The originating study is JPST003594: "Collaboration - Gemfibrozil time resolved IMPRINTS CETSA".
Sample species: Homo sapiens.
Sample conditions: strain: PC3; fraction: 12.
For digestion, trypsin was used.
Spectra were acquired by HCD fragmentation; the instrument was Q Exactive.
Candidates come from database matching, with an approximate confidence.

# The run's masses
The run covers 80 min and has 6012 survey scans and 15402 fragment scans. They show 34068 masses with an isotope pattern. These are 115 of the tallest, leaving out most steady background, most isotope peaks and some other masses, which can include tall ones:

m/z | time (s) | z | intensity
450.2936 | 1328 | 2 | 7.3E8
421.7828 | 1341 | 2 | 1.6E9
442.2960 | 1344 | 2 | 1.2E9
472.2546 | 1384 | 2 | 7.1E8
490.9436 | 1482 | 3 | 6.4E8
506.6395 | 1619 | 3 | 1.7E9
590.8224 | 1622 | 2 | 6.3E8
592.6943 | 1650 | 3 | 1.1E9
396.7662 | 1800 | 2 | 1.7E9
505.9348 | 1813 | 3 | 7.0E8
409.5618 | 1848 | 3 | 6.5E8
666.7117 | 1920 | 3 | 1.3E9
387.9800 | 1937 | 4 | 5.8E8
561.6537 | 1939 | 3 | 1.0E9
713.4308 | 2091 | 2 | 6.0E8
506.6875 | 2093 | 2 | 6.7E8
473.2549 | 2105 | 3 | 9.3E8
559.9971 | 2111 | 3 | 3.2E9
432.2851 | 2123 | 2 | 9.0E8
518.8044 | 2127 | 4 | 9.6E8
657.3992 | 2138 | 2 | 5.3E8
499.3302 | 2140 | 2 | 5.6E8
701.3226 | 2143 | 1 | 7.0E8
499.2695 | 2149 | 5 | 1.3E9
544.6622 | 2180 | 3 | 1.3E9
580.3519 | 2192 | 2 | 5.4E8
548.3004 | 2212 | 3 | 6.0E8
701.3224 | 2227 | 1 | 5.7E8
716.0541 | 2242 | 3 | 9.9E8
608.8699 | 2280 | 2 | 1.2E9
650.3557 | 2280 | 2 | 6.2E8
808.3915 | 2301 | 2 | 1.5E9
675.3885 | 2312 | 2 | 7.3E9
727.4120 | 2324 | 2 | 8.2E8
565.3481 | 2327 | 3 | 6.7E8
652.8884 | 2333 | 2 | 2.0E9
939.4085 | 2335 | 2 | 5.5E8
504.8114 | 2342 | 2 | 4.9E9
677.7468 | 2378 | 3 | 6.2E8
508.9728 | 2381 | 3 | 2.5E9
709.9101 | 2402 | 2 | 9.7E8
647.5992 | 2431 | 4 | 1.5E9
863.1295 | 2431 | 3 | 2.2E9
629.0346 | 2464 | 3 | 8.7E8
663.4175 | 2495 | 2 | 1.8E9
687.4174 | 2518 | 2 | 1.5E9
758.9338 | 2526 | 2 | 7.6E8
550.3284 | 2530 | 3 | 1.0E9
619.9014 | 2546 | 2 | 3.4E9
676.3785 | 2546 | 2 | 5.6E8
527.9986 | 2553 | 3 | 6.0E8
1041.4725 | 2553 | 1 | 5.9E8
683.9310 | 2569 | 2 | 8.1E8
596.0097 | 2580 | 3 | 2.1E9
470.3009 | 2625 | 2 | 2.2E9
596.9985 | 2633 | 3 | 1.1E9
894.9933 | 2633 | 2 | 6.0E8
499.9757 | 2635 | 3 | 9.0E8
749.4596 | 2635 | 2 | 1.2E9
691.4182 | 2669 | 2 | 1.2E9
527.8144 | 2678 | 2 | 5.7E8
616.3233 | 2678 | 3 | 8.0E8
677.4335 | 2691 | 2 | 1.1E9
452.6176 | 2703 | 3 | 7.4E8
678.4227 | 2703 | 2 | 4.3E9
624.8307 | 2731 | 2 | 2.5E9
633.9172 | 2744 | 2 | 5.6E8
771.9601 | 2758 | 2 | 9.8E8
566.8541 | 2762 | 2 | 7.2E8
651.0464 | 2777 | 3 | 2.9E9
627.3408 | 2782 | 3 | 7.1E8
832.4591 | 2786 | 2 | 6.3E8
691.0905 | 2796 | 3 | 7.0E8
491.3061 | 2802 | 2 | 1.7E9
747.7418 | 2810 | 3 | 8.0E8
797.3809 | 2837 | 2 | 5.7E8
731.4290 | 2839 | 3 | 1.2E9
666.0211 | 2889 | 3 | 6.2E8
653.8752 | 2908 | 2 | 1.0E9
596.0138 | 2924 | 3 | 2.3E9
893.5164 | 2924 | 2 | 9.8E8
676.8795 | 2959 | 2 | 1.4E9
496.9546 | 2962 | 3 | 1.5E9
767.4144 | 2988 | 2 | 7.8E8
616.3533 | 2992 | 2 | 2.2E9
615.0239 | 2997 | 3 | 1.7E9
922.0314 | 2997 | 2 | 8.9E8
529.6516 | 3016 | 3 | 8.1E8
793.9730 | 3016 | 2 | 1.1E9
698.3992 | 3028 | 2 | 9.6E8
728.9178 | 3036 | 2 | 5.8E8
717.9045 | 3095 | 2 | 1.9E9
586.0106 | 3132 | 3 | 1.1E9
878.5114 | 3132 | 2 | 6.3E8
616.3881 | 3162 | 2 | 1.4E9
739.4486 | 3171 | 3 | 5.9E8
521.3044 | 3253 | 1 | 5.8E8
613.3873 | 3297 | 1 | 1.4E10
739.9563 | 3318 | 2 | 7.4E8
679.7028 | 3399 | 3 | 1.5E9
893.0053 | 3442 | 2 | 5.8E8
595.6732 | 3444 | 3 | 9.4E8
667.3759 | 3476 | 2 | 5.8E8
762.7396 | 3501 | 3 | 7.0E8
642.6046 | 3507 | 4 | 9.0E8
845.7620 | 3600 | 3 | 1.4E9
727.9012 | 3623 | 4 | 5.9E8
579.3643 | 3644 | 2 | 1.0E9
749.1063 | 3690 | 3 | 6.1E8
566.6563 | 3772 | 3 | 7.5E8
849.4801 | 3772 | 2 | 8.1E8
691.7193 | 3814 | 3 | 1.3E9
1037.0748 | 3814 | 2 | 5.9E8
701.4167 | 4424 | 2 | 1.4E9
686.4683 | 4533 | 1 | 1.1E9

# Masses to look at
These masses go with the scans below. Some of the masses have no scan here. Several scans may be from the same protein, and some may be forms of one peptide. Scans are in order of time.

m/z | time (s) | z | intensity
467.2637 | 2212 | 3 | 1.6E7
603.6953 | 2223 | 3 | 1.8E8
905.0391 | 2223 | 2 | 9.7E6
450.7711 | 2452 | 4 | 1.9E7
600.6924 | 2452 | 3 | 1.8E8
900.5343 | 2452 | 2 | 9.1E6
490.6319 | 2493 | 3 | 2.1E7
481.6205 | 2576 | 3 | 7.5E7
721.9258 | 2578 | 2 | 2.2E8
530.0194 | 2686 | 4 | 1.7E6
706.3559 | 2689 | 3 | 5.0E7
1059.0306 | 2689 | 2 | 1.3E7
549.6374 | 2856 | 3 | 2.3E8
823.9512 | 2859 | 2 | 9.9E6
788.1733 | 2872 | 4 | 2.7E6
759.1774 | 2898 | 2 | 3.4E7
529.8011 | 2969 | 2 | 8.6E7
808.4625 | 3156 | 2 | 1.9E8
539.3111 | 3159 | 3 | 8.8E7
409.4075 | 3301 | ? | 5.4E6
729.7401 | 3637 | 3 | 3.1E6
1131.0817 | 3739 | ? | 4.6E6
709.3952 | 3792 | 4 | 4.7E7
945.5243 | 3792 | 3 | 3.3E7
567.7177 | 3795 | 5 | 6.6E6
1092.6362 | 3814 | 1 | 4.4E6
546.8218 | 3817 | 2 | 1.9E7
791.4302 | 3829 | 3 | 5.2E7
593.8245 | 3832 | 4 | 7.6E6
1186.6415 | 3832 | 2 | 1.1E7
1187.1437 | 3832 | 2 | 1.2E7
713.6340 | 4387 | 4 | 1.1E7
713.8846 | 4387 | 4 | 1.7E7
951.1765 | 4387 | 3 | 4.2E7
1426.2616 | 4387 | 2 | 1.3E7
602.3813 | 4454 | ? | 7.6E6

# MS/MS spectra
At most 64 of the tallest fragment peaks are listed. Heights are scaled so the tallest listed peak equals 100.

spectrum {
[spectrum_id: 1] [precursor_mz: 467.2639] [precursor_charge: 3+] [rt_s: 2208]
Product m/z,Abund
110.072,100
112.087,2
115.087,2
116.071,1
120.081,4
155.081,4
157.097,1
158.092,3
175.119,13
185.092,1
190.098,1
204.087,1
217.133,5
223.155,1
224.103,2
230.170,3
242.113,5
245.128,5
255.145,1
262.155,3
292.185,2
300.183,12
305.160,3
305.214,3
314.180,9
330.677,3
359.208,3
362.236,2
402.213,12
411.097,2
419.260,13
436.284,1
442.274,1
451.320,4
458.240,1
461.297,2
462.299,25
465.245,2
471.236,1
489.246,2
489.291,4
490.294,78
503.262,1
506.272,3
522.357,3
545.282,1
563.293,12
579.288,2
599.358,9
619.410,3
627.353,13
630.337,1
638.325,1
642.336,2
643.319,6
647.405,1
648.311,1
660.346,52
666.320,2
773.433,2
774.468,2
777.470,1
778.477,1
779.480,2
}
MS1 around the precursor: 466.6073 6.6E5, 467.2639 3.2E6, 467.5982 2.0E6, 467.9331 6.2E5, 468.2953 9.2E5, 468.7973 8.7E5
Candidates:
- (tmtpro)-GGAHIPGSPFR [firm]
Explained peaks:
| m/z | ion |
|---|---|
| 175.119 | y1 |
| 506.272 | y4 |
| 563.293 | y5 |
| 660.346 | y6 |
| 330.677 | y6²⁺ |
| 773.433 | y7 |
| 362.236 | b1 |
| 419.260 | b2 |
| 490.294 | b3 |
| 627.353 | b4 |
| 314.180 | b4²⁺ |
| 158.092 | y1-NH3 |
| 305.160 | y2-NH3 |
| 402.213 | y3-NH3 |
| 489.246 | y4-NH3 |
| 245.128 | y4-NH3²⁺ |
| 545.282 | y5-H2O |
| 642.336 | y6-H2O |
| 643.319 | y6-NH3 |
| 462.299 | a3 |
| 599.358 | a4 |
| 155.081 | int(PG) |
| 157.097 | int(SP-CO) |
| 185.092 | int(SP) |
| 224.103 | int(PGS-H2O) |
| 242.113 | int(PGS) |
| 110.072 | imm(H) |
| 112.087 | imm(R-NH3) |
| 120.081 | imm(F) |
| 305.214 | cleaved tag |

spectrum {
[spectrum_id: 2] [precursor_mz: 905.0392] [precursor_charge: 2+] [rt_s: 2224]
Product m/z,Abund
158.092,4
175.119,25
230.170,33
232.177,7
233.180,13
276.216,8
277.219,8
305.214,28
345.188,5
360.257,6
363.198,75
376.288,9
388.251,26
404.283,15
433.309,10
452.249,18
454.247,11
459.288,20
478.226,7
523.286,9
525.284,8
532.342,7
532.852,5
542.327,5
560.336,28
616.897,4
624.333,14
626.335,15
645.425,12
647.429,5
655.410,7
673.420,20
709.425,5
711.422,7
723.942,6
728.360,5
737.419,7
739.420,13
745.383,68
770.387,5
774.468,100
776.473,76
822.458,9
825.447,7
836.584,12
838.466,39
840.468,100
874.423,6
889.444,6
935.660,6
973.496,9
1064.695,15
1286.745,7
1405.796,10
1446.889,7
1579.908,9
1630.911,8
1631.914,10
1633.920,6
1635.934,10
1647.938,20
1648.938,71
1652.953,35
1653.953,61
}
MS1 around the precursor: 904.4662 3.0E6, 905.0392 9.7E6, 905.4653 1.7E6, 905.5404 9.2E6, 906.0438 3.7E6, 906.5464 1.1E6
Candidates:
- (tmtpro)-VK(tmtpro)VEPAVDTSR [firm]
Explained peaks:
| m/z | ion |
|---|---|
| 175.119 | y1 |
| 363.198 | y3 |
| 478.226 | y4 |
| 745.383 | y7 |
| 874.423 | y8 |
| 973.496 | y9 |
| 1405.796 | y10 |
| 404.283 | b1 |
| 836.584 | b2 |
| 935.660 | b3 |
| 1064.695 | b4 |
| 616.897 | b6²⁺ |
| 1446.889 | b8 |
| 723.942 | b8²⁺ |
| 774.468 | b9²⁺ |
| 158.092 | y1-NH3 |
| 345.188 | y3-H2O |
| 728.360 | y7-NH3 |
| 376.288 | a1 |
| 305.214 | cleaved tag |

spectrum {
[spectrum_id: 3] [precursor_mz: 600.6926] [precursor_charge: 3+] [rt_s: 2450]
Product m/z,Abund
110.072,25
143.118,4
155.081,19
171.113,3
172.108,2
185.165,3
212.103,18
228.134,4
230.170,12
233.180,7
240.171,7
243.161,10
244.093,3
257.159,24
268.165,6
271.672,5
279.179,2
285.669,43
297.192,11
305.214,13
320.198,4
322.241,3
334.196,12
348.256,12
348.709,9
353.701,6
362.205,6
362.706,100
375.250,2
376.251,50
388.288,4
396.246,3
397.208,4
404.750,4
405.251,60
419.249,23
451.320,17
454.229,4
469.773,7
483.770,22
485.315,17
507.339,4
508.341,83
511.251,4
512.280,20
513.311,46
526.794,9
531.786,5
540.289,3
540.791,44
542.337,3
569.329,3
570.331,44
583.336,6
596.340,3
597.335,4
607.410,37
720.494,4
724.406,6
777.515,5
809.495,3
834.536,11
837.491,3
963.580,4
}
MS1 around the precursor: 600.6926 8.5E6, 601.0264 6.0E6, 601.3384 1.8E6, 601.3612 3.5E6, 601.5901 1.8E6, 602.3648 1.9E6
Candidates:
- (tmtpro)-AHGPGLEGGLVGK(tmtpro) [firm]
Explained peaks:
| m/z | ion |
|---|---|
| 451.320 | y1 |
| 508.341 | y2 |
| 607.410 | y3 |
| 720.494 | y4 |
| 777.515 | y5 |
| 834.536 | y6 |
| 963.580 | y7 |
| 376.251 | b1 |
| 513.311 | b2 |
| 257.159 | b2²⁺ |
| 570.331 | b3 |
| 285.669 | b3²⁺ |
| 334.196 | b4²⁺ |
| 724.406 | b5 |
| 362.706 | b5²⁺ |
| 837.491 | b6 |
| 419.249 | b6²⁺ |
| 483.770 | b7²⁺ |
| 512.280 | b8²⁺ |
| 540.791 | b9²⁺ |
| 597.335 | b10²⁺ |
| 353.701 | b5-H2O²⁺ |
| 531.786 | b9-H2O²⁺ |
| 348.256 | a1 |
| 485.315 | a2 |
| 542.337 | a3 |
| 809.495 | a6 |
| 143.118 | int(GL-CO) |
| 155.081 | int(GP) |
| 171.113 | int(GL) |
| 212.103 | int(GPG) |
| 228.134 | int(GGL) |
| 244.093 | int(EGG) |
| 268.165 | int(PGL) |
| 397.208 | int(PGLE) |
| 454.229 | int(PGLEG) |
| 511.251 | int(PGLEGG) |
| 110.072 | imm(H) |
| 305.214 | cleaved tag |

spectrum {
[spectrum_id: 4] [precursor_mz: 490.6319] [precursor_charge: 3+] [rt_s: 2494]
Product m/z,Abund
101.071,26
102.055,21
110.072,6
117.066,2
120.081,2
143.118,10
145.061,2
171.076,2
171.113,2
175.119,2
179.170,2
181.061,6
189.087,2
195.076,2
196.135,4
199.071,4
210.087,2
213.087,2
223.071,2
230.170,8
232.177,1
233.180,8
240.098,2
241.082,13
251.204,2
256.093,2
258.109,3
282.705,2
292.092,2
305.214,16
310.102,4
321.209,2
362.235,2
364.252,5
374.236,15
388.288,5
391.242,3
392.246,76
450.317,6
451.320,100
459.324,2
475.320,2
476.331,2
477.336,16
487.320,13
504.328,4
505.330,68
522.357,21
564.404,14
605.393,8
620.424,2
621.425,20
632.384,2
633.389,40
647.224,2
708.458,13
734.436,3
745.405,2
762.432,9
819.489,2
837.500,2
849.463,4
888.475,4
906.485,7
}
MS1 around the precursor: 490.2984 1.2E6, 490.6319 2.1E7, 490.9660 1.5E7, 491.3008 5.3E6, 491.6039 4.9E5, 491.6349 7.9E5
Candidates:
- (tmtpro)-SLQESGLK(tmtpro) [firm]
Explained peaks:
| m/z | ion |
|---|---|
| 451.320 | y1 |
| 564.404 | y2 |
| 282.705 | y2²⁺ |
| 621.425 | y3 |
| 708.458 | y4 |
| 837.500 | y5 |
| 392.246 | b1 |
| 505.330 | b2 |
| 633.389 | b3 |
| 762.432 | b4 |
| 849.463 | b5 |
| 906.485 | b6 |
| 819.489 | y5-H2O |
| 487.320 | b2-H2O |
| 745.405 | b4-NH3 |
| 888.475 | b6-H2O |
| 364.252 | a1 |
| 477.336 | a2 |
| 605.393 | a3 |
| 734.436 | a4 |
| 117.066 | int(SG-CO) |
| 143.118 | int(GL-CO) |
| 145.061 | int(SG) |
| 171.113 | int(GL) |
| 240.098 | int(QE-H2O) |
| 258.109 | int(QE) |
| 101.071 | imm(Q) |
| 102.055 | imm(E) |
| 305.214 | cleaved tag |

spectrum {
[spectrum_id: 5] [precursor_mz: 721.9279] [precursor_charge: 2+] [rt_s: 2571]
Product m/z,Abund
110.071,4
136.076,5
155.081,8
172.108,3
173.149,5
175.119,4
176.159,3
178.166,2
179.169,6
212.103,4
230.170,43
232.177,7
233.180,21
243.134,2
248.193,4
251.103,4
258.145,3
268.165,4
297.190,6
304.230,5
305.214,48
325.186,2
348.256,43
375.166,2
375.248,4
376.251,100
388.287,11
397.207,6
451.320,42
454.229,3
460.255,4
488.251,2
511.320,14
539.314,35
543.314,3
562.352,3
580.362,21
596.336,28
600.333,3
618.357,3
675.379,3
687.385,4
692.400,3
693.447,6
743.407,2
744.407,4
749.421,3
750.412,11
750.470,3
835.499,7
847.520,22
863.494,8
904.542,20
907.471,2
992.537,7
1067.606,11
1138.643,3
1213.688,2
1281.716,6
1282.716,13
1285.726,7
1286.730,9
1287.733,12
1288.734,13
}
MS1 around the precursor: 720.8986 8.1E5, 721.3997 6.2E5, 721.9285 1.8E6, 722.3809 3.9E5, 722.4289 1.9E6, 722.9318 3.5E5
Candidates:
- (tmtpro)-AYGPGLEK(tmtpro) [firm]
Explained peaks:
| m/z | ion |
|---|---|
| 451.320 | y1 |
| 580.362 | y2 |
| 693.447 | y3 |
| 750.470 | y4 |
| 847.520 | y5 |
| 904.542 | y6 |
| 1067.606 | y7 |
| 376.251 | b1 |
| 539.314 | b2 |
| 596.336 | b3 |
| 750.412 | b5 |
| 863.494 | b6 |
| 992.537 | b7 |
| 562.352 | y2-H2O |
| 675.379 | b4-H2O |
| 348.256 | a1 |
| 511.320 | a2 |
| 835.499 | a6 |
| 155.081 | int(GP) |
| 212.103 | int(GPG) |
| 243.134 | int(LE) |
| 268.165 | int(PGL) |
| 325.186 | int(GPGL) |
| 375.166 | int(YGPG) |
| 397.207 | int(PGLE) |
| 136.076 | imm(Y) |
| 305.214 | cleaved tag |

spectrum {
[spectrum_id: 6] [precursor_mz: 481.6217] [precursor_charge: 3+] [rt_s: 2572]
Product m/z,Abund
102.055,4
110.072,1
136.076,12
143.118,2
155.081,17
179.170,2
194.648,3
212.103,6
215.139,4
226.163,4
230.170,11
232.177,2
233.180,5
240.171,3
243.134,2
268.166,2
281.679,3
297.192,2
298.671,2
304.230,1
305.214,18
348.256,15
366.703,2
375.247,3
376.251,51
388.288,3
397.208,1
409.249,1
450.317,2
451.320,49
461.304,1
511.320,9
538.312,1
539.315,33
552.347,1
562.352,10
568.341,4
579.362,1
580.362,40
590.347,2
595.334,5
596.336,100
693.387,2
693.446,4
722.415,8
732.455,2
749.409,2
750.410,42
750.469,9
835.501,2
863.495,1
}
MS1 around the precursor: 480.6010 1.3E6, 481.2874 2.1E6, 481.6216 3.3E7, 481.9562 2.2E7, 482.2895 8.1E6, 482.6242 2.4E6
The same neutral mass as scan 5, in a different charge state and at about the same time. Shared peaks include that scan's b2, b3, b5, b6, y1, y2, y3 and y4.
Candidates:
- (tmtpro)-AYGPGLEK(tmtpro) [firm]
Explained peaks:
| m/z | ion |
|---|---|
| 451.320 | y1 |
| 226.163 | y1²⁺ |
| 580.362 | y2 |
| 693.446 | y3 |
| 750.469 | y4 |
| 376.251 | b1 |
| 539.315 | b2 |
| 596.336 | b3 |
| 693.387 | b4 |
| 750.410 | b5 |
| 863.495 | b6 |
| 562.352 | y2-H2O |
| 281.679 | y2-H2O²⁺ |
| 732.455 | y4-H2O |
| 348.256 | a1 |
| 511.320 | a2 |
| 568.341 | a3 |
| 722.415 | a5 |
| 835.501 | a6 |
| 155.081 | int(GP) |
| 212.103 | int(GPG) |
| 215.139 | int(LE-CO) |
| 243.134 | int(LE) |
| 268.166 | int(PGL) |
| 397.208 | int(PGLE) |
| 102.055 | imm(E) |
| 136.076 | imm(Y) |
| 305.214 | cleaved tag |

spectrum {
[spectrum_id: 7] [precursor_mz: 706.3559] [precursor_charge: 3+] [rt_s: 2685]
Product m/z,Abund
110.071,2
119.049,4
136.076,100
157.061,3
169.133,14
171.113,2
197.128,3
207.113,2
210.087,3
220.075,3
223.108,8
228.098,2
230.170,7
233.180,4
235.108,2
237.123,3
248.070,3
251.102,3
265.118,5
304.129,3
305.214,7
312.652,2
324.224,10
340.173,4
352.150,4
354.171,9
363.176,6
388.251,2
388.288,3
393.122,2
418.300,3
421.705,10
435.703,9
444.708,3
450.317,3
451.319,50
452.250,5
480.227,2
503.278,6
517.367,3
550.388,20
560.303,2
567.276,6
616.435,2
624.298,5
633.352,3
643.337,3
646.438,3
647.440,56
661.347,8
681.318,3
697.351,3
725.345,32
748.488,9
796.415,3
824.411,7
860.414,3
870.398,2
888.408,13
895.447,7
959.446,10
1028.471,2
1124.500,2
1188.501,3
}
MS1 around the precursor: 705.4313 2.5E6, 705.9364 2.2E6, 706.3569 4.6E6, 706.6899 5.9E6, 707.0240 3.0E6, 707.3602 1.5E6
Candidates:
- (tmtpro)-M(ox)DGTYAC(cam)SYTPVK(tmtpro) [firm]
Explained peaks:
| m/z | ion |
|---|---|
| 451.319 | y1 |
| 550.388 | y2 |
| 647.440 | y3 |
| 324.224 | y3²⁺ |
| 748.488 | y4 |
| 452.250 | b1 |
| 567.276 | b2 |
| 624.298 | b3 |
| 725.345 | b4 |
| 888.408 | b5 |
| 959.446 | b6 |
| 824.411 | y12-H2O²⁺ |
| 503.278 | b2-CH4SO |
| 560.303 | b3-CH4SO |
| 661.347 | b4-CH4SO |
| 870.398 | b5-H2O |
| 895.447 | b6-CH4SO |
| 1188.501 | b8-H2O |
| 697.351 | a4 |
| 860.414 | a5 |
| 169.133 | int(PV-CO) |
| 197.128 | int(PV) |
| 207.113 | int(YA-CO) |
| 220.075 | int(C(cam)S-CO) |
| 223.108 | int(SY-CO) |
| 235.108 | int(YA) |
| 237.123 | int(TY-CO) |
| 248.070 | int(C(cam)S) |
| 251.102 | int(SY) |
| 265.118 | int(TY) |
| 352.150 | int(SYT) |
| 136.076 | imm(Y) |
| 305.214 | cleaved tag |

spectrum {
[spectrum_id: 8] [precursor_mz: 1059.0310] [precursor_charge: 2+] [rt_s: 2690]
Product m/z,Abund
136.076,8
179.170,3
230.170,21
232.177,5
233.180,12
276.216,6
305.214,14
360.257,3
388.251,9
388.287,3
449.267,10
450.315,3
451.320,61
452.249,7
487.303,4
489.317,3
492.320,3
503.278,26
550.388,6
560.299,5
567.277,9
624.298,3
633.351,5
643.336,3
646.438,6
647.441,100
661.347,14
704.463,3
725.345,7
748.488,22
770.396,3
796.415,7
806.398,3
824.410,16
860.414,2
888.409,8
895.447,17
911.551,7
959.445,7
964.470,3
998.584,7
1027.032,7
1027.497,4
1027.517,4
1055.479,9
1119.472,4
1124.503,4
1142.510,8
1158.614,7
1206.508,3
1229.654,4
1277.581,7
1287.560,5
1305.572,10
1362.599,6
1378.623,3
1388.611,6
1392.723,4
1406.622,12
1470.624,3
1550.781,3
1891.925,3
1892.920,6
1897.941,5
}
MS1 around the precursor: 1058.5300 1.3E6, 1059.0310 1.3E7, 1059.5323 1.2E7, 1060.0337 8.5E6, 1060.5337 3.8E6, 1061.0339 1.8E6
The same neutral mass as scan 7, in a different charge state and at about the same time. The peaks in common include that scan's b3, b4, b5, b6, y1, y2, y3 and y4.
Candidates:
- (tmtpro)-M(ox)DGTYAC(cam)SYTPVK(tmtpro) [firm]
Explained peaks:
| m/z | ion |
|---|---|
| 451.320 | y1 |
| 550.388 | y2 |
| 647.441 | y3 |
| 748.488 | y4 |
| 911.551 | y5 |
| 998.584 | y6 |
| 1158.614 | y7 |
| 1229.654 | y8 |
| 1392.723 | y9 |
| 1550.781 | y11 |
| 452.249 | b1 |
| 567.277 | b2 |
| 624.298 | b3 |
| 725.345 | b4 |
| 888.409 | b5 |
| 959.445 | b6 |
| 1119.472 | b7 |
| 1206.508 | b8 |
| 1470.624 | b10 |
| 824.410 | y12-H2O²⁺ |
| 503.278 | b2-CH4SO |
| 560.299 | b3-CH4SO |
| 661.347 | b4-CH4SO |
| 895.447 | b6-CH4SO |
| 1055.479 | b7-CH4SO |
| 1142.510 | b8-CH4SO |
| 1305.572 | b9-CH4SO |
| 1406.622 | b10-CH4SO |
| 860.414 | a5 |
| 1027.032 | prec-CH4SO²⁺ |
| 136.076 | imm(Y) |
| 305.214 | cleaved tag |

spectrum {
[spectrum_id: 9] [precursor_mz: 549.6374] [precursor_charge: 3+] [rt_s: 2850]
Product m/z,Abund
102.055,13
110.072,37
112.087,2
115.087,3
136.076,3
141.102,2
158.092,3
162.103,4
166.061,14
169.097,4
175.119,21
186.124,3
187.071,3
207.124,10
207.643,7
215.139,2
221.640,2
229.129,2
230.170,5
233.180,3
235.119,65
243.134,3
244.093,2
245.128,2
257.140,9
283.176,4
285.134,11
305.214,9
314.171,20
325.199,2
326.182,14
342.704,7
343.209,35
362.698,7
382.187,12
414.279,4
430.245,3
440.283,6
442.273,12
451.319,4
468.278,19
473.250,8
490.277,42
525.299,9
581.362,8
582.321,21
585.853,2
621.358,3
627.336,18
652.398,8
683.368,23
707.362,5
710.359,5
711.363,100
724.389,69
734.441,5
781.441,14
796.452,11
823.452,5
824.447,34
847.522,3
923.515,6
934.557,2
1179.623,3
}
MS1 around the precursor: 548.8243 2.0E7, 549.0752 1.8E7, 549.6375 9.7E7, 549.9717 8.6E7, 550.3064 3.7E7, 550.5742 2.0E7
Candidates:
- (tmtpro)-YGGELVPHFPAR [firm]
Explained peaks:
| m/z | ion |
|---|---|
| 175.119 | y1 |
| 343.209 | y3 |
| 490.277 | y4 |
| 627.336 | y5 |
| 314.171 | y5²⁺ |
| 724.389 | y6 |
| 362.698 | y6²⁺ |
| 823.452 | y7 |
| 1179.623 | y11 |
| 468.278 | b1 |
| 525.299 | b2 |
| 582.321 | b3 |
| 711.363 | b4 |
| 824.447 | b5 |
| 923.515 | b6 |
| 158.092 | y1-NH3 |
| 229.129 | y2-NH3 |
| 325.199 | y3-H2O |
| 326.182 | y3-NH3 |
| 473.250 | y4-NH3 |
| 707.362 | y6-NH3 |
| 440.283 | a1 |
| 683.368 | a4 |
| 796.452 | a5 |
| 141.102 | int(PA-CO) |
| 169.097 | int(PA) |
| 187.071 | int(GE) |
| 207.124 | int(PH-CO) |
| 215.139 | int(EL-CO) |
| 235.119 | int(PH) |
| 243.134 | int(EL) |
| 244.093 | int(GGE) |
| 245.128 | int(FP) |
| 257.140 | int(HF-CO) |
| 285.134 | int(HF) |
| 382.187 | int(PHF) |
| 102.055 | imm(E) |
| 110.072 | imm(H) |
| 112.087 | imm(R-NH3) |
| 136.076 | imm(Y) |
| 305.214 | cleaved tag |

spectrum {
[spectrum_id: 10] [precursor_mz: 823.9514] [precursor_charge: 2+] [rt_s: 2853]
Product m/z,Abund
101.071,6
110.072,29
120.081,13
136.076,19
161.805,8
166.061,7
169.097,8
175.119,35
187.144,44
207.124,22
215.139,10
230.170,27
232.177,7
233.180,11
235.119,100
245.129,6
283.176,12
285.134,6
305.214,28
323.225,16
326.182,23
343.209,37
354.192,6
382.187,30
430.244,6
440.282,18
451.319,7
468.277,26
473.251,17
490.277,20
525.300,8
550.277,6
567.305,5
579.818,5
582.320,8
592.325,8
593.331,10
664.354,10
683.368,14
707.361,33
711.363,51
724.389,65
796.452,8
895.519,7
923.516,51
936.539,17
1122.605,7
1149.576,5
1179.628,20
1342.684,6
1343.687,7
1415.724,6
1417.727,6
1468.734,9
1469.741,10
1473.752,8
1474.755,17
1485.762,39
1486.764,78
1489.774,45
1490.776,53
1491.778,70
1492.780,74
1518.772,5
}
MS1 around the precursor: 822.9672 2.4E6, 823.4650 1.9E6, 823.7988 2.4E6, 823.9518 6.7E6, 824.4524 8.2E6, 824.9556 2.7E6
Same neutral mass as scan 9, at another charge and at about the same time. Recurring here: scan 9's b3, b4, b6, y1, y3, y4, y6 and y11.
Candidates:
- (tmtpro)-YGGELVPHFPAR [firm]
Explained peaks:
| m/z | ion |
|---|---|
| 175.119 | y1 |
| 343.209 | y3 |
| 490.277 | y4 |
| 724.389 | y6 |
| 936.539 | y8 |
| 1122.605 | y10 |
| 1179.628 | y11 |
| 468.277 | b1 |
| 525.300 | b2 |
| 582.320 | b3 |
| 711.363 | b4 |
| 923.516 | b6 |
| 326.182 | y3-NH3 |
| 473.251 | y4-NH3 |
| 707.361 | y6-NH3 |
| 440.282 | a1 |
| 683.368 | a4 |
| 895.519 | a6 |
| 382.187 | int(PHF) |
| 550.277 | int(PHFPA) |
| 110.072 | imm(H) |
| 120.081 | imm(F) |
| 136.076 | imm(Y) |
| 305.214 | cleaved tag |

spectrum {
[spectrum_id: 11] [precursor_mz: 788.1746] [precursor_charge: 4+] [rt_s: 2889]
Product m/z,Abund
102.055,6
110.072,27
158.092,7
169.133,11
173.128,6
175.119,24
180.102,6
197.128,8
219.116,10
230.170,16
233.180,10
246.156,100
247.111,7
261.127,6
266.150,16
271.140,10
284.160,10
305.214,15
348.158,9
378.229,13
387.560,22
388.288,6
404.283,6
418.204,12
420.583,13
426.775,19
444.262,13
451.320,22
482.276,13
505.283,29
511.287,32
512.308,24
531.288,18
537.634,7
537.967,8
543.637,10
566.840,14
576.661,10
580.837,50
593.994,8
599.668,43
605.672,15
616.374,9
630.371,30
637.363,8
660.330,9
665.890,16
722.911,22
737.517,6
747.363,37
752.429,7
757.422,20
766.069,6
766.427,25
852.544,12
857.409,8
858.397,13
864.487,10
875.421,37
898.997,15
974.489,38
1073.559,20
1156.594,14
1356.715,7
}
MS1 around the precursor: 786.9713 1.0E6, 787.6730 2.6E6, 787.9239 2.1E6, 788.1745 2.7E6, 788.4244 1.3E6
Candidates:
- (tmtpro)-K(tmtpro)N(deam)GNHVANSPVSIM(ox)VVQSEIGDAR isolated at M+2 [good]
Explained peaks:
| m/z | ion |
|---|---|
| 175.119 | y1 |
| 246.156 | y2 |
| 418.204 | y4 |
| 531.288 | y5 |
| 266.150 | y5²⁺ |
| 660.330 | y6 |
| 747.363 | y7 |
| 875.421 | y8 |
| 974.489 | y9 |
| 1073.559 | y10 |
| 737.517 | b1 |
| 852.544 | b2 |
| 426.775 | b2²⁺ |
| 512.308 | b4²⁺ |
| 580.837 | b5²⁺ |
| 387.560 | b5³⁺ |
| 630.371 | b6²⁺ |
| 420.583 | b6³⁺ |
| 665.890 | b7²⁺ |
| 444.262 | b7³⁺ |
| 722.911 | b8²⁺ |
| 482.276 | b8³⁺ |
| 766.427 | b9²⁺ |
| 511.287 | b9³⁺ |
| 543.637 | b10³⁺ |
| 864.487 | b11²⁺ |
| 576.661 | b11³⁺ |
| 605.672 | b12³⁺ |
| 158.092 | y1-NH3 |
| 857.409 | y8-H2O |
| 858.397 | y8-NH3 |
| 1156.594 | y11-CH4SO |
| 1356.715 | y13-CH4SO |
| 757.422 | b9-H2O²⁺ |
| 898.997 | b12-H2O²⁺ |
| 169.133 | int(PV-CO) |
| 197.128 | int(PV) |
| 219.116 | int(M(ox)V-CO) |
| 247.111 | int(M(ox)V) |
| 261.127 | int(IM(ox)) |
| 284.160 | int(SPV) |
| 348.158 | int(SIM(ox)) |
| 102.055 | imm(E) |
| 110.072 | imm(H) |
| 305.214 | cleaved tag |

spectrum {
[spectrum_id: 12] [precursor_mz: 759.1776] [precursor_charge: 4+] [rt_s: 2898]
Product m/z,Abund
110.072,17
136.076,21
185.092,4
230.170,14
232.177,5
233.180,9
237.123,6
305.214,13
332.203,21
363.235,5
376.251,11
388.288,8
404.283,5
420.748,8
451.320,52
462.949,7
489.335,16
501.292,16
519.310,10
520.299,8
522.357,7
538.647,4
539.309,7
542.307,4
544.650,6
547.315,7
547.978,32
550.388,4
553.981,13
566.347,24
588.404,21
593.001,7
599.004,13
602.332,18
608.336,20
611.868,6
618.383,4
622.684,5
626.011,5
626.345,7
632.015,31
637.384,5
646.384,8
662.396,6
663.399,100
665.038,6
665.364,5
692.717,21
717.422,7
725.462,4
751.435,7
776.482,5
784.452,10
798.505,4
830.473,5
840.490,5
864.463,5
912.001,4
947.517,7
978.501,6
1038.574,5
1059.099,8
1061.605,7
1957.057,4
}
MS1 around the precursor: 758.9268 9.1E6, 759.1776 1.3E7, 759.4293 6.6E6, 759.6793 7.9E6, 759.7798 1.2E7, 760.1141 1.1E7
Candidates:
- (tmtpro)-AIVHDNK(tmtpro)DGTYAVTYIPDK(tmtpro) isolated at M+1 [firm]
Explained peaks:
| m/z | ion |
|---|---|
| 451.320 | y1 |
| 566.347 | y2 |
| 663.399 | y3 |
| 332.203 | y3²⁺ |
| 776.482 | y4 |
| 376.251 | b1 |
| 489.335 | b2 |
| 588.404 | b3 |
| 725.462 | b4 |
| 363.235 | b4²⁺ |
| 840.490 | b5 |
| 420.748 | b5²⁺ |
| 462.949 | b7³⁺ |
| 751.435 | b8²⁺ |
| 501.292 | b8³⁺ |
| 520.299 | b9³⁺ |
| 830.473 | b10²⁺ |
| 553.981 | b10³⁺ |
| 912.001 | b11²⁺ |
| 608.336 | b11³⁺ |
| 947.517 | b12²⁺ |
| 632.015 | b12³⁺ |
| 665.038 | b13³⁺ |
| 1038.574 | b14-H2O²⁺ |
| 110.072 | imm(H) |
| 136.076 | imm(Y) |
| 305.214 | cleaved tag |

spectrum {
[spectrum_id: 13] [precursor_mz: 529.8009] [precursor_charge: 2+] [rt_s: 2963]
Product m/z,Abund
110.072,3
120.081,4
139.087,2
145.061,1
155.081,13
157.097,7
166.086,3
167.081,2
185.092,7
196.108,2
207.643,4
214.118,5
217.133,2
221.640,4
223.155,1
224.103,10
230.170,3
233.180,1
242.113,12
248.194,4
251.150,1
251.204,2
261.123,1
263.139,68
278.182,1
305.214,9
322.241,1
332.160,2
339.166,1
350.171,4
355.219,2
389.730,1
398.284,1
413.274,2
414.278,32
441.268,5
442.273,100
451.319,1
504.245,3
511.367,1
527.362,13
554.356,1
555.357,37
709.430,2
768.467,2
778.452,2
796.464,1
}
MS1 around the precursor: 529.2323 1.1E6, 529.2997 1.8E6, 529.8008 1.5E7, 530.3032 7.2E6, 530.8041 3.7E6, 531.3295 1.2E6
Candidates:
- (tmtpro)-HIPGSPF [good]
Explained peaks:
| m/z | ion |
|---|---|
| 166.086 | y1 |
| 263.139 | y2 |
| 350.171 | y3 |
| 504.245 | y5 |
| 442.273 | b1 |
| 555.357 | b2 |
| 709.430 | b4 |
| 355.219 | b4²⁺ |
| 796.464 | b5 |
| 332.160 | y3-H2O |
| 778.452 | b5-H2O |
| 389.730 | b5-H2O²⁺ |
| 414.278 | a1 |
| 527.362 | a2 |
| 768.467 | a5 |
| 145.061 | int(GS) |
| 155.081 | int(PG) |
| 157.097 | int(SP-CO) |
| 167.081 | int(SP-H2O) |
| 185.092 | int(SP) |
| 224.103 | int(PGS-H2O) |
| 242.113 | int(PGS) |
| 339.166 | int(PGSP) |
| 110.072 | imm(H) |
| 120.081 | imm(F) |
| 305.214 | cleaved tag |

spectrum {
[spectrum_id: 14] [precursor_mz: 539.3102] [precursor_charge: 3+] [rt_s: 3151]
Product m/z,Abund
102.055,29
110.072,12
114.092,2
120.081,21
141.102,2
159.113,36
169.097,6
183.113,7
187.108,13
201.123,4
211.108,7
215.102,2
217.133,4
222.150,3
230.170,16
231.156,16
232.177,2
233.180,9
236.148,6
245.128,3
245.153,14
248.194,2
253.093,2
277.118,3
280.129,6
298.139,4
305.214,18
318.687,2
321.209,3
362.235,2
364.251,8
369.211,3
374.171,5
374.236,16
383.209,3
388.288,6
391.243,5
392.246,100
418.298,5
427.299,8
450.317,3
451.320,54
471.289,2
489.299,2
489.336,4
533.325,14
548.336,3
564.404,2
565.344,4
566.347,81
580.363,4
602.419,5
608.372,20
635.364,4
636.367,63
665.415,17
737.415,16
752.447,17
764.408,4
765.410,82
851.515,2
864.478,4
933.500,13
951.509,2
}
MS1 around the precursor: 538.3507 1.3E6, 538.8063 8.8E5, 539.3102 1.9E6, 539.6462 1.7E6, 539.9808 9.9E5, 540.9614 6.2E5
Candidates:
- (tmtpro)-SPFEVSVDK(tmtpro) [firm]
Explained peaks:
| m/z | ion |
|---|---|
| 451.320 | y1 |
| 566.347 | y2 |
| 665.415 | y3 |
| 752.447 | y4 |
| 851.515 | y5 |
| 392.246 | b1 |
| 489.299 | b2 |
| 636.367 | b3 |
| 765.410 | b4 |
| 864.478 | b5 |
| 951.509 | b6 |
| 548.336 | y2-H2O |
| 471.289 | b2-H2O |
| 933.500 | b6-H2O |
| 364.251 | a1 |
| 608.372 | a3 |
| 737.415 | a4 |
| 159.113 | int(VS-CO) |
| 169.097 | int(VS-H2O) |
| 187.108 | int(VS) |
| 215.102 | int(VD) |
| 217.133 | int(PF-CO) |
| 245.128 | int(PF) |
| 277.118 | int(FE) |
| 374.171 | int(PFE) |
| 102.055 | imm(E) |
| 120.081 | imm(F) |
| 305.214 | cleaved tag |

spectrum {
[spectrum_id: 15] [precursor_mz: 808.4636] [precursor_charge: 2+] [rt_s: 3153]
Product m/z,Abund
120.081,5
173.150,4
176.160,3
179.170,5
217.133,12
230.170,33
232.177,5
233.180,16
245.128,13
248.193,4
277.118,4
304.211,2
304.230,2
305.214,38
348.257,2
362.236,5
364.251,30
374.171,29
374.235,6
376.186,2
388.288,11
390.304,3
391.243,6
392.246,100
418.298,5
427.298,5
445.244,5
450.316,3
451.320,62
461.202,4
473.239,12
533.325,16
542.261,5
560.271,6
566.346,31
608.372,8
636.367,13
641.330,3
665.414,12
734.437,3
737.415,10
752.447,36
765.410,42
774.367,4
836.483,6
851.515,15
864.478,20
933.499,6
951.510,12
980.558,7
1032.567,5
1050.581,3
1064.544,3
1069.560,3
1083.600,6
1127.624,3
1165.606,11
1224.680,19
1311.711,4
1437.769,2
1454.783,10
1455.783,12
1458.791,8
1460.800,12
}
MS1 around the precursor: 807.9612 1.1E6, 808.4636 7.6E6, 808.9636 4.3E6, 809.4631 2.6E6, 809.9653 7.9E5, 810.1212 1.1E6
The same neutral mass as scan 14, in a different charge state and at about the same time. Shared peaks include scan 14's b4, b5, b6, y1, y2, y3, y4 and y5.
Candidates:
- (tmtpro)-SPFEVSVDK(tmtpro) [firm]
Explained peaks:
| m/z | ion |
|---|---|
| 451.320 | y1 |
| 566.346 | y2 |
| 665.414 | y3 |
| 752.447 | y4 |
| 851.515 | y5 |
| 980.558 | y6 |
| 1127.624 | y7 |
| 1224.680 | y8 |
| 392.246 | b1 |
| 636.367 | b3 |
| 765.410 | b4 |
| 864.478 | b5 |
| 951.510 | b6 |
| 1050.581 | b7 |
| 1165.606 | b8 |
| 734.437 | y4-H2O |
| 933.499 | b6-H2O |
| 1032.567 | b7-H2O |
| 364.251 | a1 |
| 608.372 | a3 |
| 737.415 | a4 |
| 836.483 | a5 |
| 217.133 | int(PF-CO) |
| 245.128 | int(PF) |
| 277.118 | int(FE) |
| 374.171 | int(PFE) |
| 376.186 | int(FEV) |
| 473.239 | int(PFEV) |
| 560.271 | int(PFEVS) |
| 120.081 | imm(F) |
| 305.214 | cleaved tag |

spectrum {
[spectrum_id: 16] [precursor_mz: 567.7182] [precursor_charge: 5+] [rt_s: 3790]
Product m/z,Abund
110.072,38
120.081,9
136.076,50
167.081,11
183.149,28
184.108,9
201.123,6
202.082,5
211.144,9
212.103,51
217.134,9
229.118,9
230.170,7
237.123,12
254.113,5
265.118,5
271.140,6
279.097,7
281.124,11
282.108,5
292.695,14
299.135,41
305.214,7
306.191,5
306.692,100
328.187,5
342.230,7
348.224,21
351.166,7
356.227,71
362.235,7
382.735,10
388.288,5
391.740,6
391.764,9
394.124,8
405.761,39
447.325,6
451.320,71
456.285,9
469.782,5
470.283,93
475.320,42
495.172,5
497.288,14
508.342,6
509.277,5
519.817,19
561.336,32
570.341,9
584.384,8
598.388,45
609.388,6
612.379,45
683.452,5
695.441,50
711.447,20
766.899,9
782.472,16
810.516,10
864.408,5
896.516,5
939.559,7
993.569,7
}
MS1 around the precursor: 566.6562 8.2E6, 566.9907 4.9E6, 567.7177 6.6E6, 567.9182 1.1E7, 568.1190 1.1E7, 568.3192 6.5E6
Candidates:
- (tmtpro)-GLHVVEVTYDDVPIPNSPFK(tmtpro) [firm]
Explained peaks:
| m/z | ion |
|---|---|
| 451.320 | y1 |
| 598.388 | y2 |
| 695.441 | y3 |
| 348.224 | y3²⁺ |
| 782.472 | y4 |
| 391.740 | y4²⁺ |
| 896.516 | y5 |
| 993.569 | y6 |
| 497.288 | y6²⁺ |
| 362.235 | b1 |
| 475.320 | b2 |
| 612.379 | b3 |
| 306.692 | b3²⁺ |
| 711.447 | b4 |
| 356.227 | b4²⁺ |
| 810.516 | b5 |
| 405.761 | b5²⁺ |
| 939.559 | b6 |
| 470.283 | b6²⁺ |
| 519.817 | b7²⁺ |
| 570.341 | b8²⁺ |
| 766.899 | b11²⁺ |
| 382.735 | y4-H2O²⁺ |
| 561.336 | b8-H2O²⁺ |
| 447.325 | a2 |
| 584.384 | a3 |
| 683.452 | a4 |
| 183.149 | int(PI-CO) |
| 184.108 | int(PN-CO) |
| 201.123 | int(VT) |
| 202.082 | int(NS) |
| 211.144 | int(PI) |
| 212.103 | int(PN) |
| 229.118 | int(VE) |
| 237.123 | int(TY-CO) |
| 265.118 | int(TY) |
| 279.097 | int(YD) |
| 281.124 | int(PNS-H2O) |
| 299.135 | int(PNS) |
| 328.187 | int(VVE) |
| 394.124 | int(YDD) |
| 495.172 | int(TYDD) |
| 110.072 | imm(H) |
| 120.081 | imm(F) |
| 136.076 | imm(Y) |
| 305.214 | cleaved tag |

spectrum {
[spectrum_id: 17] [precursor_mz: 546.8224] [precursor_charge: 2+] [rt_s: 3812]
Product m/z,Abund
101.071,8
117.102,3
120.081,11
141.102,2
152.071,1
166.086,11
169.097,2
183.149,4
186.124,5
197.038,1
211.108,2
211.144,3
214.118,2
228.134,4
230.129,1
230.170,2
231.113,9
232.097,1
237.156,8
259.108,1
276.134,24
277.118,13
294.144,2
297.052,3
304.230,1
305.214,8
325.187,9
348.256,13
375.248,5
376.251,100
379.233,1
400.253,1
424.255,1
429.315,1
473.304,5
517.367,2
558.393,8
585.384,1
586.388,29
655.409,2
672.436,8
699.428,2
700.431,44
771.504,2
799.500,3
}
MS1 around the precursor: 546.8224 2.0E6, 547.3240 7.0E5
Candidates:
- (tmtpro)-APLNVQF [firm]
Explained peaks:
| m/z | ion |
|---|---|
| 166.086 | y1 |
| 294.144 | y2 |
| 376.251 | b1 |
| 473.304 | b2 |
| 586.388 | b3 |
| 700.431 | b4 |
| 799.500 | b5 |
| 276.134 | y2-H2O |
| 277.118 | y2-NH3 |
| 348.256 | a1 |
| 558.393 | a3 |
| 672.436 | a4 |
| 771.504 | a5 |
| 183.149 | int(PL-CO) |
| 186.124 | int(NV-CO) |
| 211.144 | int(PL) |
| 214.118 | int(NV) |
| 228.134 | int(LN) |
| 325.187 | int(PLN) |
| 424.255 | int(PLNV) |
| 101.071 | imm(Q) |
| 120.081 | imm(F) |
| 305.214 | cleaved tag |

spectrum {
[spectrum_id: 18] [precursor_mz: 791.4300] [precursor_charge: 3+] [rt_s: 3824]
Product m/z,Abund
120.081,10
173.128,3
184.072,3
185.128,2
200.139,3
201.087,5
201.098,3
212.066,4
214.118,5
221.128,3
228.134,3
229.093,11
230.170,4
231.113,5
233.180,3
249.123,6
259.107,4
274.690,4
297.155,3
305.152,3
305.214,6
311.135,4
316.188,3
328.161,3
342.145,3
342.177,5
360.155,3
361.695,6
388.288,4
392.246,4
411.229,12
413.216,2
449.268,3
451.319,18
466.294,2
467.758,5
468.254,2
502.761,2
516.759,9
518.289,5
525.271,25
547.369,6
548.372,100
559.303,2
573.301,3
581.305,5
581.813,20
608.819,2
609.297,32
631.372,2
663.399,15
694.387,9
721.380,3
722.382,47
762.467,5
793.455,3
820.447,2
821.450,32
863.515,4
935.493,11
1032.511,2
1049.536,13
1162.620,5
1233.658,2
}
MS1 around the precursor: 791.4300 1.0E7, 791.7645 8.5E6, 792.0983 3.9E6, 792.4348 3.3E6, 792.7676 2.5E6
Candidates:
- (tmtpro)-SGC(cam)IVNNLAEFTVDPK(tmtpro) [firm]
Explained peaks:
| m/z | ion |
|---|---|
| 451.319 | y1 |
| 548.372 | y2 |
| 274.690 | y2²⁺ |
| 663.399 | y3 |
| 762.467 | y4 |
| 863.515 | y5 |
| 392.246 | b1 |
| 449.268 | b2 |
| 609.297 | b3 |
| 722.382 | b4 |
| 821.450 | b5 |
| 935.493 | b6 |
| 1049.536 | b7 |
| 1162.620 | b8 |
| 1233.658 | b9 |
| 1032.511 | b7-NH3 |
| 581.305 | a3 |
| 694.387 | a4 |
| 793.455 | a5 |
| 185.128 | int(LA) |
| 200.139 | int(NL-CO) |
| 201.087 | int(AE) |
| 201.098 | int(NN-CO) |
| 214.118 | int(VN) |
| 221.128 | int(FT-CO) |
| 228.134 | int(NL) |
| 229.093 | int(NN) |
| 231.113 | int(FT-H2O) |
| 249.123 | int(FT) |
| 328.161 | int(VNN) |
| 342.177 | int(NNL) |
| 413.216 | int(NNLA) |
| 120.081 | imm(F) |
| 305.214 | cleaved tag |

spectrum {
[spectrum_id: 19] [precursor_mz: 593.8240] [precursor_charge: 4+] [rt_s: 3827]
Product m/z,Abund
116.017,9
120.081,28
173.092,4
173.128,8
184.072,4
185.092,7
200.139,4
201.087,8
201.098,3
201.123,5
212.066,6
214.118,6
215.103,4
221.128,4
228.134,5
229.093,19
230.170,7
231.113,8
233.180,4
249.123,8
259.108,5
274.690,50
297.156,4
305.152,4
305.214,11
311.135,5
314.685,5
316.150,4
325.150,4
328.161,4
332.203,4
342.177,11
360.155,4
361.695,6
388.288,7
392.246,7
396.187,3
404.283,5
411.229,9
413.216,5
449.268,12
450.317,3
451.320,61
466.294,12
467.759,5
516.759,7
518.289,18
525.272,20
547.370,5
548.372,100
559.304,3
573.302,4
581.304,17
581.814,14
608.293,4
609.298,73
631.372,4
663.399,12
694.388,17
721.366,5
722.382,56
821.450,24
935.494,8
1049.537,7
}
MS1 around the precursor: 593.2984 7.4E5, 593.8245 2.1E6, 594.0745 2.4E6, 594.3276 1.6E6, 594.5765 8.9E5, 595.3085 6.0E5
The same neutral mass as scan 18, at another charge and at about the same time. Recurring here: scan 18's b4, b5, b6, b7, y1, y2, y2²⁺ and y3.
Candidates:
- (tmtpro)-SGC(cam)IVNNLAEFTVDPK(tmtpro) [firm]
Explained peaks:
| m/z | ion |
|---|---|
| 451.320 | y1 |
| 548.372 | y2 |
| 274.690 | y2²⁺ |
| 663.399 | y3 |
| 332.203 | y3²⁺ |
| 392.246 | b1 |
| 449.268 | b2 |
| 609.298 | b3 |
| 722.382 | b4 |
| 821.450 | b5 |
| 935.494 | b6 |
| 1049.537 | b7 |
| 581.304 | a3 |
| 694.388 | a4 |
| 173.092 | int(AE-CO) |
| 173.128 | int(TV-CO) |
| 200.139 | int(NL-CO) |
| 201.087 | int(AE) |
| 201.098 | int(NN-CO) |
| 201.123 | int(TV) |
| 214.118 | int(VN) |
| 215.103 | int(VD) |
| 221.128 | int(FT-CO) |
| 228.134 | int(NL) |
| 229.093 | int(NN) |
| 231.113 | int(FT-H2O) |
| 249.123 | int(FT) |
| 316.150 | int(TVD) |
| 328.161 | int(VNN) |
| 342.177 | int(NNL) |
| 413.216 | int(NNLA) |
| 120.081 | imm(F) |
| 305.214 | cleaved tag |

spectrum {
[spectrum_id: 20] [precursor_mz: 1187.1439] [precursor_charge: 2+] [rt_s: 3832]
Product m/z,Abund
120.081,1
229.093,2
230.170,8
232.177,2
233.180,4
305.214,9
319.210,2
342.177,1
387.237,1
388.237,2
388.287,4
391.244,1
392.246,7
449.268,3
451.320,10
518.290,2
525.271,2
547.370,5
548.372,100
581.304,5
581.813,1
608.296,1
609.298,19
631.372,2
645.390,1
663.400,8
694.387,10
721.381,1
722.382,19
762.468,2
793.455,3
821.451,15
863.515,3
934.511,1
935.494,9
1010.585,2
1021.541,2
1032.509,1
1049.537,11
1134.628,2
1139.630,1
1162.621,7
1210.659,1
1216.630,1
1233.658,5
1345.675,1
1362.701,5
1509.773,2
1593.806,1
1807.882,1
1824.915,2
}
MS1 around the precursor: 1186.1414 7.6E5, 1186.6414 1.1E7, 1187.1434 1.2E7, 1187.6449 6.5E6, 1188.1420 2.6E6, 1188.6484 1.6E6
Candidates:
- (tmtpro)-SGC(cam)IVNNLAEFTVDPK(tmtpro) isolated at M+1 [firm]
Explained peaks:
| m/z | ion |
|---|---|
| 451.320 | y1 |
| 548.372 | y2 |
| 663.400 | y3 |
| 762.468 | y4 |
| 863.515 | y5 |
| 1010.585 | y6 |
| 1139.630 | y7 |
| 1210.659 | y8 |
| 392.246 | b1 |
| 449.268 | b2 |
| 609.298 | b3 |
| 722.382 | b4 |
| 821.451 | b5 |
| 935.494 | b6 |
| 1049.537 | b7 |
| 1162.621 | b8 |
| 1233.658 | b9 |
| 1362.701 | b10 |
| 1509.773 | b11 |
| 1824.915 | b14 |
| 645.390 | y3-H2O |
| 1032.509 | b7-NH3 |
| 1216.630 | b9-NH3 |
| 1345.675 | b10-NH3 |
| 1807.882 | b14-NH3 |
| 581.304 | a3 |
| 694.387 | a4 |
| 793.455 | a5 |
| 1021.541 | a7 |
| 1134.628 | a8 |
| 229.093 | int(NN) |
| 342.177 | int(NNL) |
| 120.081 | imm(F) |
| 305.214 | cleaved tag |

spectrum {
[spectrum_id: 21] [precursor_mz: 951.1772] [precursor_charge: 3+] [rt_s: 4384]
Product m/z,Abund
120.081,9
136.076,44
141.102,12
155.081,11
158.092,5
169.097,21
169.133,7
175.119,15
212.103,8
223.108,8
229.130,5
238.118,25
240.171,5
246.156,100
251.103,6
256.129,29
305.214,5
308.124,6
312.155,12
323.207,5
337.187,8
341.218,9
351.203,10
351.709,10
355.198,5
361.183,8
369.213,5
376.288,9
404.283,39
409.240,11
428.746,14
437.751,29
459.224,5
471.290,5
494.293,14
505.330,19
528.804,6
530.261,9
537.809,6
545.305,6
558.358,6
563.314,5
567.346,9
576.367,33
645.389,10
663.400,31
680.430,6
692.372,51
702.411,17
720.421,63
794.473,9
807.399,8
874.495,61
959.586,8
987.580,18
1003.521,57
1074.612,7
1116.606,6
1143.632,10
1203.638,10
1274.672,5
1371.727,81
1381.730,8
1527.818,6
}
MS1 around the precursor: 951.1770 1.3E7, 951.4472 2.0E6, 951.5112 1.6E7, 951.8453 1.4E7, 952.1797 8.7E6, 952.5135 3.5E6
Candidates:
- (tmtpro)-VTASGPGLSSYGVPASLPVDFAIDAR [firm]
Explained peaks:
| m/z | ion |
|---|---|
| 175.119 | y1 |
| 246.156 | y2 |
| 361.183 | y3 |
| 545.305 | y5 |
| 692.372 | y6 |
| 807.399 | y7 |
| 1003.521 | y9 |
| 1116.606 | y10 |
| 1203.638 | y11 |
| 1274.672 | y12 |
| 1371.727 | y13 |
| 1527.818 | y15 |
| 404.283 | b1 |
| 505.330 | b2 |
| 576.367 | b3 |
| 663.400 | b4 |
| 720.421 | b5 |
| 874.495 | b7 |
| 987.580 | b8 |
| 1074.612 | b9 |
| 1381.730 | b12 |
| 158.092 | y1-NH3 |
| 229.130 | y2-NH3 |
| 558.358 | b3-H2O |
| 645.389 | b4-H2O |
| 702.411 | b5-H2O |
| 1143.632 | b10-H2O |
| 376.288 | a1 |
| 959.586 | a8 |
| 141.102 | int(PA-CO) |
| 155.081 | int(GP) |
| 169.097 | int(PA) |
| 212.103 | int(GPG) |
| 223.108 | int(SY-CO) |
| 238.118 | int(PAS-H2O) |
| 251.103 | int(SY) |
| 256.129 | int(PAS) |
| 308.124 | int(SYG) |
| 312.155 | int(PVD) |
| 355.198 | int(PGLS) |
| 369.213 | int(PASL) |
| 459.224 | int(PVDF) |
| 530.261 | int(PVDFA) |
| 120.081 | imm(F) |
| 136.076 | imm(Y) |
| 305.214 | cleaved tag |

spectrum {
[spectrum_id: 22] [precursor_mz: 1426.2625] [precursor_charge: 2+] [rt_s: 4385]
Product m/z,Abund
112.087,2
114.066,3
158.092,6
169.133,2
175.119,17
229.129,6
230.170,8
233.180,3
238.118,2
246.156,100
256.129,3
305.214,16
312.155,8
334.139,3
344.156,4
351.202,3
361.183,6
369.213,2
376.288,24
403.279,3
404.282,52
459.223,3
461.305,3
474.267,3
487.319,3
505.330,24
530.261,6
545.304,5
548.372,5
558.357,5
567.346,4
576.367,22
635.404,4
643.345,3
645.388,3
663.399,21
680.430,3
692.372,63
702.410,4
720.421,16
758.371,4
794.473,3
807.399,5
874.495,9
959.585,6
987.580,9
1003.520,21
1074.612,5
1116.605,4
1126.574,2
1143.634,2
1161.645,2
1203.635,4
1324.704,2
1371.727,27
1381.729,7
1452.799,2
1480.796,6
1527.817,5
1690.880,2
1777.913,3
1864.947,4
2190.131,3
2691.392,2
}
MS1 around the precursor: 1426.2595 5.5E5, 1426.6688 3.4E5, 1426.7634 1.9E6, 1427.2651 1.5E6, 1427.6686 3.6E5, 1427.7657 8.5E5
Same neutral mass as scan 21, at another charge and at about the same time. The peaks in common include scan 21's y5, y6, y7, y9, y10, y11, y13 and y15.
Candidates:
- (tmtpro)-VTASGPGLSSYGVPASLPVDFAIDAR [firm]
Explained peaks:
| m/z | ion |
|---|---|
| 175.119 | y1 |
| 246.156 | y2 |
| 361.183 | y3 |
| 474.267 | y4 |
| 545.304 | y5 |
| 692.372 | y6 |
| 807.399 | y7 |
| 1003.520 | y9 |
| 1116.605 | y10 |
| 1203.635 | y11 |
| 1371.727 | y13 |
| 1527.817 | y15 |
| 1690.880 | y16 |
| 1777.913 | y17 |
| 1864.947 | y18 |
| 404.282 | b1 |
| 505.330 | b2 |
| 576.367 | b3 |
| 663.399 | b4 |
| 720.421 | b5 |
| 874.495 | b7 |
| 987.580 | b8 |
| 1074.612 | b9 |
| 1161.645 | b10 |
| 1324.704 | b11 |
| 1381.729 | b12 |
| 1480.796 | b13 |
| 158.092 | y1-NH3 |
| 229.129 | y2-NH3 |
| 344.156 | y3-NH3 |
| 487.319 | b2-H2O |
| 558.357 | b3-H2O |
| 645.388 | b4-H2O |
| 702.410 | b5-H2O |
| 1143.634 | b10-H2O |
| 376.288 | a1 |
| 548.372 | a3 |
| 635.404 | a4 |
| 959.585 | a8 |
| 1452.799 | a13 |
| 238.118 | int(PAS-H2O) |
| 256.129 | int(PAS) |
| 312.155 | int(PVD) |
| 334.139 | int(DFA) |
| 369.213 | int(PASL) |
| 459.223 | int(PVDF) |
| 530.261 | int(PVDFA) |
| 643.345 | int(PVDFAI) |
| 112.087 | imm(R-NH3) |
| 305.214 | cleaved tag |

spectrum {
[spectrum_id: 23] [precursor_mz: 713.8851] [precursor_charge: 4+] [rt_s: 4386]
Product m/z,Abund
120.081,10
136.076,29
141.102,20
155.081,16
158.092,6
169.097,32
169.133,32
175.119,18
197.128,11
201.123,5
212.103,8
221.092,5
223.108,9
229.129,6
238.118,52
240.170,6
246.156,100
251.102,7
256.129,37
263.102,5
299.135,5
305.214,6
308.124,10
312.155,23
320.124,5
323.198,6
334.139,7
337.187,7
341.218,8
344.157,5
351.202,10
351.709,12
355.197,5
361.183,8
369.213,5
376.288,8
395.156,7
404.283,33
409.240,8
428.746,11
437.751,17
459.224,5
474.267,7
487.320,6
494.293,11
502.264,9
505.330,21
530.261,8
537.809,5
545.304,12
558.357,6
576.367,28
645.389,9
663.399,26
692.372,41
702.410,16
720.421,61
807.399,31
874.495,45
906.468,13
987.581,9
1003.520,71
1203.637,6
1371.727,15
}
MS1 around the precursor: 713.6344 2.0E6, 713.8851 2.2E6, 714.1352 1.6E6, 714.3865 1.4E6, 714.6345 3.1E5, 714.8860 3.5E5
Candidates:
- (tmtpro)-VTASGPGLSSYGVPASLPVDFAIDAR isolated at M+1 [firm]
Explained peaks:
| m/z | ion |
|---|---|
| 175.119 | y1 |
| 246.156 | y2 |
| 361.183 | y3 |
| 474.267 | y4 |
| 545.304 | y5 |
| 692.372 | y6 |
| 807.399 | y7 |
| 906.468 | y8 |
| 1003.520 | y9 |
| 502.264 | y9²⁺ |
| 1203.637 | y11 |
| 1371.727 | y13 |
| 404.283 | b1 |
| 505.330 | b2 |
| 576.367 | b3 |
| 663.399 | b4 |
| 720.421 | b5 |
| 874.495 | b7 |
| 987.581 | b8 |
| 158.092 | y1-NH3 |
| 229.129 | y2-NH3 |
| 344.157 | y3-NH3 |
| 487.320 | b2-H2O |
| 558.357 | b3-H2O |
| 645.389 | b4-H2O |
| 702.410 | b5-H2O |
| 376.288 | a1 |
| 141.102 | int(PA-CO) |
| 155.081 | int(GP) |
| 169.097 | int(PA) |
| 169.133 | int(VP-CO) |
| 197.128 | int(VP) |
| 201.123 | int(LS) |
| 212.103 | int(GPG) |
| 221.092 | int(YG) |
| 223.108 | int(SY-CO) |
| 238.118 | int(PAS-H2O) |
| 251.102 | int(SY) |
| 256.129 | int(PAS) |
| 263.102 | int(DF) |
| 299.135 | int(SGPG) |
| 308.124 | int(SYG) |
| 312.155 | int(PVD) |
| 334.139 | int(DFA) |
| 355.197 | int(PGLS) |
| 369.213 | int(PASL) |
| 395.156 | int(SSYG) |
| 459.224 | int(PVDF) |
| 530.261 | int(PVDFA) |
| 120.081 | imm(F) |
| 136.076 | imm(Y) |
| 305.214 | cleaved tag |

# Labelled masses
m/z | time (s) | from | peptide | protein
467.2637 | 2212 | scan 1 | (tmtpro)-GGAHIPGSPFR | FLNB
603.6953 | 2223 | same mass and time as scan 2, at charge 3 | (tmtpro)-VK(tmtpro)VEPAVDTSR | FLNB
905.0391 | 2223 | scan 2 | (tmtpro)-VK(tmtpro)VEPAVDTSR | FLNB
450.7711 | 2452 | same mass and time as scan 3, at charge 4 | (tmtpro)-AHGPGLEGGLVGK(tmtpro) | FLNB
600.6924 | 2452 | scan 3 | (tmtpro)-AHGPGLEGGLVGK(tmtpro) | FLNB
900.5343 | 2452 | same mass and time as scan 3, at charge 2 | (tmtpro)-AHGPGLEGGLVGK(tmtpro) | FLNB
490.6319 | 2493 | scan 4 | (tmtpro)-SLQESGLK(tmtpro) | FLNB (or a close relative)
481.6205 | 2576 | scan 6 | (tmtpro)-AYGPGLEK(tmtpro) | FLNB
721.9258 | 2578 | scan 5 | (tmtpro)-AYGPGLEK(tmtpro) | FLNB
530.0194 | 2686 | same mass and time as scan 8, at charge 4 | (tmtpro)-M(ox)DGTYAC(cam)SYTPVK(tmtpro) | FLNB
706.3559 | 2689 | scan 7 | (tmtpro)-M(ox)DGTYAC(cam)SYTPVK(tmtpro) | FLNB
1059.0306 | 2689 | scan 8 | (tmtpro)-M(ox)DGTYAC(cam)SYTPVK(tmtpro) | FLNB
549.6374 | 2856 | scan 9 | (tmtpro)-YGGELVPHFPAR | FLNB
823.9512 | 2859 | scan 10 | (tmtpro)-YGGELVPHFPAR | FLNB
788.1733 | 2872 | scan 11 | (tmtpro)-K(tmtpro)N(deam)GNHVANSPVSIM(ox)VVQSEIGDAR isolated at M+2 | FLNB
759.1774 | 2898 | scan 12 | (tmtpro)-AIVHDNK(tmtpro)DGTYAVTYIPDK(tmtpro) isolated at M+1 | FLNB
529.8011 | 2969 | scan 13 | (tmtpro)-HIPGSPF | FLNB (or a close relative)
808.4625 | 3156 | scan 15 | (tmtpro)-SPFEVSVDK(tmtpro) | FLNB
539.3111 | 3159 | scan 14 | (tmtpro)-SPFEVSVDK(tmtpro) | FLNB
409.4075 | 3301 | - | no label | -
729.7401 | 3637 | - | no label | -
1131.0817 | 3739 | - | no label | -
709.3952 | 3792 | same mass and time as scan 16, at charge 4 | (tmtpro)-GLHVVEVTYDDVPIPNSPFK(tmtpro) | FLNB
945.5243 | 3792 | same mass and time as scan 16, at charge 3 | (tmtpro)-GLHVVEVTYDDVPIPNSPFK(tmtpro) | FLNB
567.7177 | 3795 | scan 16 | (tmtpro)-GLHVVEVTYDDVPIPNSPFK(tmtpro) | FLNB
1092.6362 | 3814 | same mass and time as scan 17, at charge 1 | (tmtpro)-APLNVQF | FLNB
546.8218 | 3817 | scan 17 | (tmtpro)-APLNVQF | FLNB
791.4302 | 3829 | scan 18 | (tmtpro)-SGC(cam)IVNNLAEFTVDPK(tmtpro) | FLNB
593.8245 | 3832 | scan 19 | (tmtpro)-SGC(cam)IVNNLAEFTVDPK(tmtpro) | FLNB
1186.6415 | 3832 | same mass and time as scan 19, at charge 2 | (tmtpro)-SGC(cam)IVNNLAEFTVDPK(tmtpro) | FLNB
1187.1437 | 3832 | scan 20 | (tmtpro)-SGC(cam)IVNNLAEFTVDPK(tmtpro) isolated at M+1 | FLNB
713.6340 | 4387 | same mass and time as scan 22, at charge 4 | (tmtpro)-VTASGPGLSSYGVPASLPVDFAIDAR | FLNB
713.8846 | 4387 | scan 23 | (tmtpro)-VTASGPGLSSYGVPASLPVDFAIDAR isolated at M+1 | FLNB
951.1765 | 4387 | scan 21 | (tmtpro)-VTASGPGLSSYGVPASLPVDFAIDAR | FLNB
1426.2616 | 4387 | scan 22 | (tmtpro)-VTASGPGLSSYGVPASLPVDFAIDAR | FLNB
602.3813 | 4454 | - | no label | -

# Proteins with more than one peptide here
- Scans 1, 2, 3, 4, 5, 6, 7, 8, 9, 10, 11, 12, 13, 14, 15, 16, 17, 18, 19, 20, 21, 22 and 23: 15 peptides of Filamin-B (FLNB, O75369). These scans cover residues 341-349, 650-673, 700-712, 878-884, 1045-1057, 1117-1123, 1208-1230, 1300-1319, 1402-1412, 1520-1545, 1566-1584, 1980-2003 and 2294-2301 of its 2602 residues. 2 of the peptides could also come from a close relative.